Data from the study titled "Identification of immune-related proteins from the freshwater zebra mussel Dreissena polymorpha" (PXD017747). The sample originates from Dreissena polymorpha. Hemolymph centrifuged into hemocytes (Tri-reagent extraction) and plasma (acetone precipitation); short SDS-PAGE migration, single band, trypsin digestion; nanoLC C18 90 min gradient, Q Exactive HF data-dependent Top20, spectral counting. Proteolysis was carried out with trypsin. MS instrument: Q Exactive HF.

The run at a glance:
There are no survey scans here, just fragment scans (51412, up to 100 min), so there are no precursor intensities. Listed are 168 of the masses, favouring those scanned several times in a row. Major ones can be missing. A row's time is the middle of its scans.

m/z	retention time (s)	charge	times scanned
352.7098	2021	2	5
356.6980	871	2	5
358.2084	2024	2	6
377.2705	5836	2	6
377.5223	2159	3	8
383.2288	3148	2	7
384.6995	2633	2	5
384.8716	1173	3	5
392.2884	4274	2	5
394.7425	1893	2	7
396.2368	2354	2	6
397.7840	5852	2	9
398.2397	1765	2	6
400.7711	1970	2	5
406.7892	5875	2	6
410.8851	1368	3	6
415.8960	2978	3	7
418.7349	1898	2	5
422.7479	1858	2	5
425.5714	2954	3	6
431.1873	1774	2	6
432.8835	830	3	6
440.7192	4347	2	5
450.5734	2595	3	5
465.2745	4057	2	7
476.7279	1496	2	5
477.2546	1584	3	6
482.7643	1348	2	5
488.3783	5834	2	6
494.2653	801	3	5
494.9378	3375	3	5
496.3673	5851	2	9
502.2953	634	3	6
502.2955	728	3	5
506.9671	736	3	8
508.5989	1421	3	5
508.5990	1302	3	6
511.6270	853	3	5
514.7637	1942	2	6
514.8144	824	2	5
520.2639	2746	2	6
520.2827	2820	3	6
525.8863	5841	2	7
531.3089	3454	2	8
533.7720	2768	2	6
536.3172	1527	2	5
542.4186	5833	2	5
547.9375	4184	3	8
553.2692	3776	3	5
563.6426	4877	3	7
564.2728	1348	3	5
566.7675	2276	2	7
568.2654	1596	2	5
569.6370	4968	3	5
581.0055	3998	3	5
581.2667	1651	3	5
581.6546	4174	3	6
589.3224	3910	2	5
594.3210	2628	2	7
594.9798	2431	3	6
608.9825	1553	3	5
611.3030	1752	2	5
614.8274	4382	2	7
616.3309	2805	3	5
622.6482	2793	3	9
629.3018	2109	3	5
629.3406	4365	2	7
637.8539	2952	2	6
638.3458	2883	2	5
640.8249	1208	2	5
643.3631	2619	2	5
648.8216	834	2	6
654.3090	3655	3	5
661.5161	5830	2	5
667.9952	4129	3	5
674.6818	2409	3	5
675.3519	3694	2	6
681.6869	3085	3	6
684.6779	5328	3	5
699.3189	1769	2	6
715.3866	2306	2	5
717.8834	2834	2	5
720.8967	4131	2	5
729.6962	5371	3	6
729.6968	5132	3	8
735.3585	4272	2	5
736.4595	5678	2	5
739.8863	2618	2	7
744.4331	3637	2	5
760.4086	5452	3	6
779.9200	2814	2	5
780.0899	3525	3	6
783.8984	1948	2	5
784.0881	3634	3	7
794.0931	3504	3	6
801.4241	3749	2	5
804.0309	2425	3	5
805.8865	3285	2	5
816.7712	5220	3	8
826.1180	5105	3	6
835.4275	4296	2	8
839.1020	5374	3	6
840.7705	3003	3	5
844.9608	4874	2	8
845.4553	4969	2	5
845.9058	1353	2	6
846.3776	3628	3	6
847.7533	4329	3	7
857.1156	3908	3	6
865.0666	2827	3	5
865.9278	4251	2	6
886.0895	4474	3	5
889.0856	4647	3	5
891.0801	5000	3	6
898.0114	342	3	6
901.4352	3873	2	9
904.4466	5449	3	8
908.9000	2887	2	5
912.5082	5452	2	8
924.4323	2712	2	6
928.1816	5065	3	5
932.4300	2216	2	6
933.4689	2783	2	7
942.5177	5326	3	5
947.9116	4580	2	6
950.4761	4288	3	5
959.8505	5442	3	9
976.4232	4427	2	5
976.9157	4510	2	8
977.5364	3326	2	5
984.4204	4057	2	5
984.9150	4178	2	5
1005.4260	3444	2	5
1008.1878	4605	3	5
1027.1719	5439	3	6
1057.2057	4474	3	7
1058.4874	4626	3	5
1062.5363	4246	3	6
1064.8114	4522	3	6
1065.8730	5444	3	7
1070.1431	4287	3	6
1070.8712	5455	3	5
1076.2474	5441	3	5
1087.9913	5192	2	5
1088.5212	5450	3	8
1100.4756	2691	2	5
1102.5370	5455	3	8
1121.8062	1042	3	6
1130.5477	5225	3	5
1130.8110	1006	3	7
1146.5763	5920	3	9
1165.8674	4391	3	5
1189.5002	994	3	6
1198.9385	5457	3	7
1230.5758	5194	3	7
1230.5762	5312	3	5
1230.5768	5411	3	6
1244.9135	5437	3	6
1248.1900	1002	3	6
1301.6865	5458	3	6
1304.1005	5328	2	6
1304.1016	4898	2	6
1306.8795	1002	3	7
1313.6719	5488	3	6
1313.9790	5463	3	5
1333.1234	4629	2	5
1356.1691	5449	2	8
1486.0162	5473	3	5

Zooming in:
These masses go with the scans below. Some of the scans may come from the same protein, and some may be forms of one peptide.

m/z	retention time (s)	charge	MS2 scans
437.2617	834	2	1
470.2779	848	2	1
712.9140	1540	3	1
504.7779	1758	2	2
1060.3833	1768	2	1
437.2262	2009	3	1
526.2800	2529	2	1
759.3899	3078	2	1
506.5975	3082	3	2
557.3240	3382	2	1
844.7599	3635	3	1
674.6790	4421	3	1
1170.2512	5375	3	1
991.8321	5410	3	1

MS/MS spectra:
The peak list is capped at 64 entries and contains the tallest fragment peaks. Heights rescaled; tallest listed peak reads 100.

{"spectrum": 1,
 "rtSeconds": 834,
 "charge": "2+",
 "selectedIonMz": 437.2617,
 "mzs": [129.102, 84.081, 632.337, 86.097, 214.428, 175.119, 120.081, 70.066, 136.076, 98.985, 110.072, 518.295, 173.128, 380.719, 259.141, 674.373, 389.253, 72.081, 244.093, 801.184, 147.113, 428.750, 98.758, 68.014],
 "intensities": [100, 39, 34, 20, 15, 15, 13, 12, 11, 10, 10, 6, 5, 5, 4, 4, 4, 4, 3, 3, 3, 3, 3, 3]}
Hits:
#1 LKNEITR	good
Fragment ions:
  84.081 Imm-K-17
  632.337 y5
  86.097 Imm-L/I
  175.119 y1
  518.295 y4
  380.719 y6^2
  259.141 y2-17
  389.253 y3
  428.750 precursor-17^2

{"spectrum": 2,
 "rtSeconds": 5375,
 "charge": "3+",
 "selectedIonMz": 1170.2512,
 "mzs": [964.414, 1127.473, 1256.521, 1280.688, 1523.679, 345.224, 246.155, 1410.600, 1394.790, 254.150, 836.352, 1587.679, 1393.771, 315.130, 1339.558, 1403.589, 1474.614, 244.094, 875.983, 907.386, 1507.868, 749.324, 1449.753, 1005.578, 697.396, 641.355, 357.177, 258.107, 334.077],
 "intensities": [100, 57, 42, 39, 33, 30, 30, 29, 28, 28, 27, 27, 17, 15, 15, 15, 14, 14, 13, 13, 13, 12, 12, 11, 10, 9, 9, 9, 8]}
Hits:
#1 ILGVHFIGSVAGELINEAVLAM(+15.99)EYGASC(+57.02)EDVAR via the M+2 peak	good
#2 ILGVHFIGSVAGELIN(+0.98)EAVLAM(+15.99)EYGASC(+57.02)EDVAR via the M+1 peak	speculative
Deamidation and a 13C precursor both add about 1 Da.
Fragment ions under the best match:
  964.414 y9
  1127.473 y10
  1256.521 y11
  1280.688 b13
  1523.679 y14-64
  345.224 y3
  246.155 y2
  1410.600 y13-64
  836.352 y7
  1587.679 y14
  1393.771 b14
  315.130 internal-NEA
  1339.558 y12-64
  244.094 internal-NE
  907.386 y8
  749.324 y6
  1005.578 b10-18
  697.396 b14^2
  357.177 internal-INE
  258.107 internal-AGE

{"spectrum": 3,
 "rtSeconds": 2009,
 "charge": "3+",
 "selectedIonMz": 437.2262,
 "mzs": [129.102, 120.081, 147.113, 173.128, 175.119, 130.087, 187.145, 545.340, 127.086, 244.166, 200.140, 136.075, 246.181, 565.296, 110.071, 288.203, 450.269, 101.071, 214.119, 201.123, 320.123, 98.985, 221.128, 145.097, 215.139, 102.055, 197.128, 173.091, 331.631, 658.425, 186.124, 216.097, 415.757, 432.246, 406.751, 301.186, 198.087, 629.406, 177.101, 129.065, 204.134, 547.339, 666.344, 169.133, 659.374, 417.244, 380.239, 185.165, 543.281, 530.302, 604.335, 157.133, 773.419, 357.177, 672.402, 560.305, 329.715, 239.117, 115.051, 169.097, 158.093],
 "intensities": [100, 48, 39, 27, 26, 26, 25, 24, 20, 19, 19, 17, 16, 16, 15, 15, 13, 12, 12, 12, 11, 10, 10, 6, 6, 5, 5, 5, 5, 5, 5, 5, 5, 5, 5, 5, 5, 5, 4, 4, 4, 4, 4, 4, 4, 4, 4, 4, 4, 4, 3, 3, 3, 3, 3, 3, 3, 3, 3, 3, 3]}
Hits:
#1 AKTIDDTDGFVK	firm
Fragment ions:
  129.102 y1-18
  120.081 Imm-F
  147.113 y1
  130.087 y1-17
  200.140 b2
  246.181 y2
  565.296 y5
  450.269 y4
  320.123 internal-DGF
  197.128 y3^2
  301.186 b3
  666.344 y6

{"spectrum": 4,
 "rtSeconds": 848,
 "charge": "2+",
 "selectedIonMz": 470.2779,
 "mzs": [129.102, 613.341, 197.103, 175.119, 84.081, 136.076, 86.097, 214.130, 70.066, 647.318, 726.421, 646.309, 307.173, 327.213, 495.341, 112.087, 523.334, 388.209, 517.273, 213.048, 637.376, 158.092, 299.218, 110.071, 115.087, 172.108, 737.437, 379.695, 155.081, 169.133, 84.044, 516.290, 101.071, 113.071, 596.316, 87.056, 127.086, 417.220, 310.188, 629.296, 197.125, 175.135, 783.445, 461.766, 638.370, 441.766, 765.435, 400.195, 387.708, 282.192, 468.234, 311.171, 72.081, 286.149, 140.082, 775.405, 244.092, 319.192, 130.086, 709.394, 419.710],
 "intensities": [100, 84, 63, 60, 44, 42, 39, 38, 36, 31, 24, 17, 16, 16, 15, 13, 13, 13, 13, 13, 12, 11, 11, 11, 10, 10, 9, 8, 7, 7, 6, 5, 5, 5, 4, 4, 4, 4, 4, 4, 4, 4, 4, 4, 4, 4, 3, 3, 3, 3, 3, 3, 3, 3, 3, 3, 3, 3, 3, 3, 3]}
Hits:
#1 GRIPVNQR	firm
Fragment ions:
  613.341 y5
  197.103 b2-17
  175.119 y1
  86.097 Imm-L/I
  214.130 b2
  70.066 Imm-P
  726.421 y6
  307.173 y5^2
  327.213 b3
  495.341 a5
  112.087 Imm-R-17
  523.334 b5
  637.376 b6
  158.092 y1-17
  299.218 a3
  737.437 a7
  84.044 Imm-Q-17
  516.290 y4
  101.071 Imm-Q
  596.316 y5-17
  87.056 Imm-N
  417.220 y3
  310.188 b3-17
  461.766 precursor-17^2
  441.766 y7^2
  765.435 b7
  400.195 y3-17
  311.171 internal-PVN
  72.081 Imm-V
  286.149 y2-17
  319.192 b6^2
  709.394 y6-17

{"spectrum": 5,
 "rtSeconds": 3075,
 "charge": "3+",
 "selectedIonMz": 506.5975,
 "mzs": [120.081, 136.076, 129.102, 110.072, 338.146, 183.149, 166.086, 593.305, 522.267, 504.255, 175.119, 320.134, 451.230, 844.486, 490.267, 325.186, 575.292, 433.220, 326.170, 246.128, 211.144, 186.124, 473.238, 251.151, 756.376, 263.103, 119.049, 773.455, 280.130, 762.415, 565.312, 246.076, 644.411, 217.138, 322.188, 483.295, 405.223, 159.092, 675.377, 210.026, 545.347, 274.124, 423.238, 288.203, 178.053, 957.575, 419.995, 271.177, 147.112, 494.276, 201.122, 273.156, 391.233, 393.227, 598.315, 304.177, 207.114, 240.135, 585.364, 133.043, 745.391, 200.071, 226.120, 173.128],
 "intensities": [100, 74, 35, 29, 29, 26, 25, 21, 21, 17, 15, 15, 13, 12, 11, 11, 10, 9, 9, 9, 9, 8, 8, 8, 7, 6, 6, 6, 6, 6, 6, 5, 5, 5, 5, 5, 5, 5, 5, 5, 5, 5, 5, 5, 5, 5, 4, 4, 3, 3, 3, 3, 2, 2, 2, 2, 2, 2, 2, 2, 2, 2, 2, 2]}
Hits:
#1 EAHLAAYSGKPINF	firm
Fragment ions:
  120.081 Imm-F
  136.076 Imm-Y
  110.072 Imm-H
  338.146 b3
  183.149 internal-PI-28
  166.086 y1
  593.305 b6
  522.267 b5
  504.255 b5-18
  320.134 b3-18
  451.230 b4
  490.267 y4
  325.186 internal-PIN
  575.292 b6-18
  433.220 b4-18
  211.144 internal-PI
  186.124 internal-GK
  473.238 y4-17
  251.151 internal-HL
  756.376 b7
  263.103 y2-17
  280.130 y2
  762.415 y7
  565.312 a6
  322.188 internal-AHL
  675.377 y6
  423.238 a4
  494.276 a5
  273.156 internal-SGK
  393.227 internal-AHLA
  745.391 y7-17
  226.120 b4^2

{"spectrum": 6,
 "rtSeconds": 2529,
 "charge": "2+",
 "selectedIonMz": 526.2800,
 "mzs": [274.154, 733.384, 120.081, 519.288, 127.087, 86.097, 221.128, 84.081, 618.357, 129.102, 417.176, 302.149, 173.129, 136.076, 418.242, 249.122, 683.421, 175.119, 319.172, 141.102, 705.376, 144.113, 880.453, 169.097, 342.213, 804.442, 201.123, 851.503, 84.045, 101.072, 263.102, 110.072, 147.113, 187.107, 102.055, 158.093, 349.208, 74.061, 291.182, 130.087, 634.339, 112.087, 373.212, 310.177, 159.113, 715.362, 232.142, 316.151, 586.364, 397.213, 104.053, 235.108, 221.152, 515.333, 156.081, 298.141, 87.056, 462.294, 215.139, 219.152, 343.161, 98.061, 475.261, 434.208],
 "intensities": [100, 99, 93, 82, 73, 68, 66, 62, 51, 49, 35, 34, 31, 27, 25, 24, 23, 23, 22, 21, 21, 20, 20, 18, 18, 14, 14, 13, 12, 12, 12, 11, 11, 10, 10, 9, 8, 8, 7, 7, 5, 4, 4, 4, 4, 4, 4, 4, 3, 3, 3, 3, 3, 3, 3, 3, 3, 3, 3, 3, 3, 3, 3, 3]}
Hits:
#1 K(+43.01)FDVTVSGR	good
Fragment ions:
  733.384 b6
  120.081 Imm-F
  519.288 y5
  618.357 y6
  417.176 b3-17
  302.149 b2-17
  418.242 y4
  175.119 y1
  319.172 b2
  144.113 a1
  880.453 y8
  158.093 y1-17
  74.061 Imm-T
  291.182 a2
  112.087 Imm-R-17
  232.142 y2
  316.151 internal-DVT
  298.141 internal-DVT-18
  434.208 b3

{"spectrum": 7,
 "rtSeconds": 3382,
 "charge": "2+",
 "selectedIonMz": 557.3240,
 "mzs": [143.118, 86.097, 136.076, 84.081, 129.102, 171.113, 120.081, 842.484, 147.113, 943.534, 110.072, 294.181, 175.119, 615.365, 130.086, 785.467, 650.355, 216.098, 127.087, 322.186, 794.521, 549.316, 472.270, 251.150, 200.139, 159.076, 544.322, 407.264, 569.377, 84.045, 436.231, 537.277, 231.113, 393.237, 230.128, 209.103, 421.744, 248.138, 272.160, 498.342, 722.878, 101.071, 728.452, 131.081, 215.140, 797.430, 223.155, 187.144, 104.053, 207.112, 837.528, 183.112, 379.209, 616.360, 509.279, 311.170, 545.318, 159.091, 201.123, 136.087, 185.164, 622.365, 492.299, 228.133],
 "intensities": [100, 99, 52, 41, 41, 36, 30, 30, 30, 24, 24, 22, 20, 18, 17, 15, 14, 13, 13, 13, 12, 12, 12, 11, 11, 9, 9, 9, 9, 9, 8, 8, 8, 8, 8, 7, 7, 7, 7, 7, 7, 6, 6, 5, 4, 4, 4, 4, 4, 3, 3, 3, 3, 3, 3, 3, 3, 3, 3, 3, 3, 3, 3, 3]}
Hits:
#1 GLTGGIAHLFK	firm
Fragment ions:
  143.118 a2
  86.097 Imm-L/I
  84.081 Imm-K-17
  129.102 y1-18
  171.113 b2
  120.081 Imm-F
  842.484 y8
  147.113 y1
  943.534 y9
  110.072 Imm-H
  294.181 y2
  615.365 y5
  130.086 y1-17
  785.467 y7
  216.098 internal-TGG
  322.186 internal-IAH
  472.270 y9^2
  251.150 internal-HL
  159.076 internal-TG
  544.322 y4
  407.264 y3
  393.237 y7^2
  209.103 internal-AH
  421.744 y8^2
  272.160 b3
  728.452 y6
  131.081 internal-TG-28
  215.140 internal-LT
  223.155 internal-HL-28
  187.144 internal-LT-28
  379.209 internal-GIAH
  311.170 b4-18
  228.133 internal-GGI

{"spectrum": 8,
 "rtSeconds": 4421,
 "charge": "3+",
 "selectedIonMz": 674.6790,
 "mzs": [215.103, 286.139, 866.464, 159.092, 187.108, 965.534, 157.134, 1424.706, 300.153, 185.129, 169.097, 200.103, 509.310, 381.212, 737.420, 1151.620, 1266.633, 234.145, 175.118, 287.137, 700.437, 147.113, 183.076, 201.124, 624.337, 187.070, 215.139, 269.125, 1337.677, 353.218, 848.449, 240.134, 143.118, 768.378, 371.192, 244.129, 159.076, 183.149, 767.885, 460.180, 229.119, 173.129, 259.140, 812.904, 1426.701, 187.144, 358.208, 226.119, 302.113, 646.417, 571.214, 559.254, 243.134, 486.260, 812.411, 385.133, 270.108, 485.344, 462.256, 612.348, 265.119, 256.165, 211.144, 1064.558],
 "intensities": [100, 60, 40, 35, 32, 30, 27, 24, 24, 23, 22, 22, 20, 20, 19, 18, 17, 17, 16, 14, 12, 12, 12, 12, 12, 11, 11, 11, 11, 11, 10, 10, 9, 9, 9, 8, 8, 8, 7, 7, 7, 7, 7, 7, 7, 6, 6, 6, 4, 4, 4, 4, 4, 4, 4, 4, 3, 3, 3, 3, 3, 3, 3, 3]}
Hits:
#1 VDALAQSADWVELDKFSK	firm
Fragment ions:
  215.103 b2
  286.139 b3
  866.464 y7
  159.092 Imm-W
  187.108 a2
  965.534 y8
  157.134 internal-AL-28
  1424.706 y12
  185.129 internal-AL
  200.103 internal-AQ
  509.310 y4
  381.212 y3
  737.420 y6
  1151.620 y9
  1266.633 y10
  234.145 y2
  287.137 internal-AQS
  147.113 y1
  201.124 internal-VE-28
  624.337 y5
  187.070 internal-DA
  215.139 internal-EL-28
  269.125 internal-AQS-18
  1337.677 y11
  848.449 y7-18
  768.378 y13-17^2
  371.192 internal-DALA
  244.129 internal-DK
  159.076 internal-SA
  767.885 y13-18^2
  460.180 internal-SADW
  229.119 internal-VE
  812.904 b15-17^2
  302.113 internal-DW
  243.134 internal-EL
  486.260 internal-ELDK
  812.411 y14^2
  256.165 internal-ALA

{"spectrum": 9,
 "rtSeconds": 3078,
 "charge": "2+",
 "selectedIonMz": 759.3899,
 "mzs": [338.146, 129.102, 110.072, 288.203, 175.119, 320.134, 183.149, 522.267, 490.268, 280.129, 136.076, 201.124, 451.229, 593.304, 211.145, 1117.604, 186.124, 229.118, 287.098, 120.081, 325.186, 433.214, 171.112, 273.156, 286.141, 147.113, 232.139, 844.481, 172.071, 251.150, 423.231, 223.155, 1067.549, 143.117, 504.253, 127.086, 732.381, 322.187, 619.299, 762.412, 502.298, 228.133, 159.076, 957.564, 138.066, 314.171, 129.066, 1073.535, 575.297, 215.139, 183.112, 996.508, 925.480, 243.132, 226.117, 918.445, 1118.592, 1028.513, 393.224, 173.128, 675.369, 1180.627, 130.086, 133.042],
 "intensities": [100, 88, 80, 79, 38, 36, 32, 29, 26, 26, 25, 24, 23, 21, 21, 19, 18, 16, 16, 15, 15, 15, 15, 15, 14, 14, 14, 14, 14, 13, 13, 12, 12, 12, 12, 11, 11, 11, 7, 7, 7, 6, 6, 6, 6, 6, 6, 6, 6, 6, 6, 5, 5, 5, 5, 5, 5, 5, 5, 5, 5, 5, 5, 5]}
The same neutral mass as scan 5, in a different charge state and at about the same time. Shared peaks include that scan's b3, b4, b5, b6, y2, y4 and y7.
Hits:
#1 EAHLAAYSGKPINF	firm
Fragment ions:
  338.146 b3
  110.072 Imm-H
  320.134 b3-18
  183.149 internal-PI-28
  522.267 b5
  490.268 y4
  280.129 y2
  136.076 Imm-Y
  451.229 b4
  593.304 b6
  211.145 internal-PI
  186.124 internal-GK
  120.081 Imm-F
  325.186 internal-PIN
  433.214 b4-18
  273.156 internal-SGK
  251.150 internal-HL
  423.231 a4
  223.155 internal-HL-28
  1067.549 y10
  504.253 b5-18
  322.187 internal-AHL
  762.412 y7
  228.133 internal-IN
  575.297 b6-18
  996.508 y9
  925.480 y8
  1028.513 b10
  393.224 internal-AHLA
  1180.627 y11

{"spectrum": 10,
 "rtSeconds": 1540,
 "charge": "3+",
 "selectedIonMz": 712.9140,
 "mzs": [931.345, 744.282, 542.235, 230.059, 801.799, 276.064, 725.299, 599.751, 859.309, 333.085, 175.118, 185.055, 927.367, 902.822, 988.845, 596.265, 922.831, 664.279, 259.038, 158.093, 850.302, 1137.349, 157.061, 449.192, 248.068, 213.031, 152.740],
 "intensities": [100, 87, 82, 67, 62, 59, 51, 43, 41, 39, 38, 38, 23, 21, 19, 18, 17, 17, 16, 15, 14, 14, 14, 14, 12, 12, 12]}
Hits: none found

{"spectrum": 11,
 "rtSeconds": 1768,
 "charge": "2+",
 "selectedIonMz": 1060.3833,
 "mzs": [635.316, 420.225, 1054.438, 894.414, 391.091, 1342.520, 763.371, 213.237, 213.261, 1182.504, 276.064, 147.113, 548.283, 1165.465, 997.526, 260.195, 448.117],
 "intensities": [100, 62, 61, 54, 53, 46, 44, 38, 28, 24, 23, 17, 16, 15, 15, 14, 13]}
Hits:
#1 C(+57.02)DDGSDQC(+57.02)QC(+57.02)MQSQC(+57.02)IK	firm
Fragment ions:
  635.316 y5
  420.225 y3
  1054.438 y8
  894.414 y7
  391.091 b3
  1342.520 y10
  763.371 y6
  1182.504 y9
  276.064 b2
  147.113 y1
  548.283 y4
  1165.465 y9-17
  260.195 y2
  448.117 b4

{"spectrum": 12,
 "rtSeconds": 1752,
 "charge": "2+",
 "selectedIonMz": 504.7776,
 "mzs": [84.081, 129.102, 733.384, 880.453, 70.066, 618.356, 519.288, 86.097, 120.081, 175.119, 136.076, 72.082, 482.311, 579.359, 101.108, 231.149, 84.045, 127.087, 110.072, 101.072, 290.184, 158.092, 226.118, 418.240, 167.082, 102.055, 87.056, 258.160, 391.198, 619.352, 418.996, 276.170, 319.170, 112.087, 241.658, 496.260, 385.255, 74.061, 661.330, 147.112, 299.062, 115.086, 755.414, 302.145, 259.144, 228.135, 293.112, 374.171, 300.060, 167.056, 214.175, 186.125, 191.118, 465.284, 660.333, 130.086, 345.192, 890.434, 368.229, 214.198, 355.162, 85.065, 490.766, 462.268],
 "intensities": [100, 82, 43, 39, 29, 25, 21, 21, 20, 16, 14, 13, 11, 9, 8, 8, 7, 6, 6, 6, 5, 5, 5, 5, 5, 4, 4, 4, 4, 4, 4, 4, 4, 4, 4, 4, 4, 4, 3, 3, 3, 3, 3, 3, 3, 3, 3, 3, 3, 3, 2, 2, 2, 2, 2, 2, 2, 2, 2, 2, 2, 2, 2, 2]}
Relative to scan 6, this peptide measures about 43.00 Da lighter. Recurring here: that scan's y1, y4, y5, y6 and y8. Shifted by that mass: that scan's b2 to 276.170, b3 to 391.198.
Hits:
#1 KFDVTVSGR	firm
Fragment ions:
  84.081 Imm-K-17
  733.384 y7
  880.453 y8
  618.356 y6
  519.288 y5
  120.081 Imm-F
  175.119 y1
  72.082 Imm-V
  101.108 a1
  158.092 y1-17
  418.240 y4
  258.160 b2-18
  391.198 b3
  276.170 b2
  319.170 y3
  112.087 Imm-R-17
  496.260 precursor-17^2
  74.061 Imm-T
  302.145 y3-17
  259.144 b2-17
  374.171 b3-17

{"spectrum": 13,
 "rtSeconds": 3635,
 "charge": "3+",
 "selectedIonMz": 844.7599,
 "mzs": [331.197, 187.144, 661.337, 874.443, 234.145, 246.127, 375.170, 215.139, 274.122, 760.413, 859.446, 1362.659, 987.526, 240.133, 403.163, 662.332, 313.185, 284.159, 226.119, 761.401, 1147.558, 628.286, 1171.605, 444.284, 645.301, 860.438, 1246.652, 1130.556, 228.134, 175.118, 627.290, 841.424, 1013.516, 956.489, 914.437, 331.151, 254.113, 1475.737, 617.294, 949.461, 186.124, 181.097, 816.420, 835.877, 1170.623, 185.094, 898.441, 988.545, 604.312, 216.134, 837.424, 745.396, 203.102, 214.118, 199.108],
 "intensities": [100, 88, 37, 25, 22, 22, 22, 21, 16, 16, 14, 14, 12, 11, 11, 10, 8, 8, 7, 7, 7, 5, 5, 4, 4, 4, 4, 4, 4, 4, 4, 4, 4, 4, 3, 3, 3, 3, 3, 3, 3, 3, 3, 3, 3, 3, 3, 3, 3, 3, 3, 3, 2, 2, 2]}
Hits:
#1 TIC(+57.02)IEKNPTLGGTC(+57.02)LNVGC(+57.02)IPSK	firm
Fragment ions:
  331.197 y3
  187.144 a2
  661.337 y6
  874.443 y8
  234.145 y2
  246.127 internal-IC(+57.02)-28
  375.170 b3
  215.139 b2
  274.122 internal-IC(+57.02)
  760.413 y7
  859.446 b7
  1362.659 y13
  987.526 y9
  403.163 internal-C(+57.02)IE
  313.185 y3-18
  1147.558 y10
  444.284 y4
  228.134 internal-LN
  841.424 b7-18
  956.489 b8
  1475.737 y14
  617.294 b5
  186.124 internal-NV-28
  181.097 internal-PT-18
  1170.623 b10
  185.094 internal-PS
  604.312 y5
  216.134 y2-18
  837.424 y16^2
  745.396 b6
  214.118 internal-NV
  199.108 internal-PT

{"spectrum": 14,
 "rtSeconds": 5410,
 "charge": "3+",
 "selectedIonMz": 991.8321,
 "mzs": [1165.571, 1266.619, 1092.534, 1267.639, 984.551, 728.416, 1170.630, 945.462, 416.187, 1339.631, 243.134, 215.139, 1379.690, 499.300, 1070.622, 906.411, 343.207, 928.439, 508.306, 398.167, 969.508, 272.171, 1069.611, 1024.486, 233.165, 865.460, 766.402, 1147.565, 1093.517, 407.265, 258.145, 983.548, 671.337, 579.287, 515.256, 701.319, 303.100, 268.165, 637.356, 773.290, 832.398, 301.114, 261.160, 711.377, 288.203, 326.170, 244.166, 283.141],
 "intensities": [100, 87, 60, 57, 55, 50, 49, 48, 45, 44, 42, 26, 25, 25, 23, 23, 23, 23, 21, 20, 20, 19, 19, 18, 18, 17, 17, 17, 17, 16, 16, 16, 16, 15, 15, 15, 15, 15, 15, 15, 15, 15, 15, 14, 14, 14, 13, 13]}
Hits:
#1 FAQENELLFLETSALTGENVEETFLK via the M+1 peak	good
Fragment ions:
  1165.571 y10
  1266.619 y11
  1092.534 b9
  945.462 b8
  1379.690 y12
  928.439 b8-17
  508.306 y4
  865.460 y7
  766.402 y6
  1147.565 y10-18
  407.265 y3
  637.356 y5
  832.398 b7
  301.114 internal-GEN

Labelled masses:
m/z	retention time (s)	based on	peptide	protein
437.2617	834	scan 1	LKNEITR	-
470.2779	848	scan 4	GRIPVNQR	Dihydrolipoyl dehydrogenase (A0A9D4GJK4)
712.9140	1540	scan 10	not assigned	-
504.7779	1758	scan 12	KFDVTVSGR	Alpha-macroglobulin receptor-binding domain-containing protein (A0A9D4DN83)
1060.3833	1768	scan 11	C(+57.02)DDGSDQC(+57.02)QC(+57.02)MQSQC(+57.02)IK	Alpha-macroglobulin receptor-binding domain-containing protein (A0A9D4DN83)
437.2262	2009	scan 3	AKTIDDTDGFVK	Dihydrolipoyl dehydrogenase (A0A9D4GJK4)
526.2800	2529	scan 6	K(+43.01)FDVTVSGR	Alpha-macroglobulin receptor-binding domain-containing protein (A0A9D4DN83)
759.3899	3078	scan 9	EAHLAAYSGKPINF	Dihydrolipoyl dehydrogenase (A0A9D4GJK4)
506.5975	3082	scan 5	EAHLAAYSGKPINF	Dihydrolipoyl dehydrogenase (A0A9D4GJK4)
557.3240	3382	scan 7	GLTGGIAHLFK	Dihydrolipoyl dehydrogenase (A0A9D4GJK4)
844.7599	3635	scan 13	TIC(+57.02)IEKNPTLGGTC(+57.02)LNVGC(+57.02)IPSK	Dihydrolipoyl dehydrogenase (A0A9D4GJK4)
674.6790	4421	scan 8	VDALAQSADWVELDKFSK	Vacuolar protein sorting-associated protein 16 homolog (A0A9D4BNX6)
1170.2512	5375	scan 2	ILGVHFIGSVAGELINEAVLAM(+15.99)EYGASC(+57.02)EDVAR via the M+2 peak	Dihydrolipoyl dehydrogenase (A0A9D4GJK4)
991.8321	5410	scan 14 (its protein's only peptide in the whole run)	FAQENELLFLETSALTGENVEETFLK via the M+1 peak	small monomeric GTPase (A0A9D4FEP2) (rests on one peptide)

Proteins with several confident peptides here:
- Scans 2, 3, 4, 5, 7, 9 and 13: 6 peptides of Dihydrolipoyl dehydrogenase (DPMN_117738, A0A9D4GJK4). These scans cover residues 65-87, 131-141, 332-339, 426-437, 447-479 and 493-506 of its 506 residues.
- Scans 6, 11 and 12: 2 peptides of Alpha-macroglobulin receptor-binding domain-containing protein (DPMN_187016, A0A9D4DN83). These scans cover residues 12-20 and 228-244 of its 332 residues.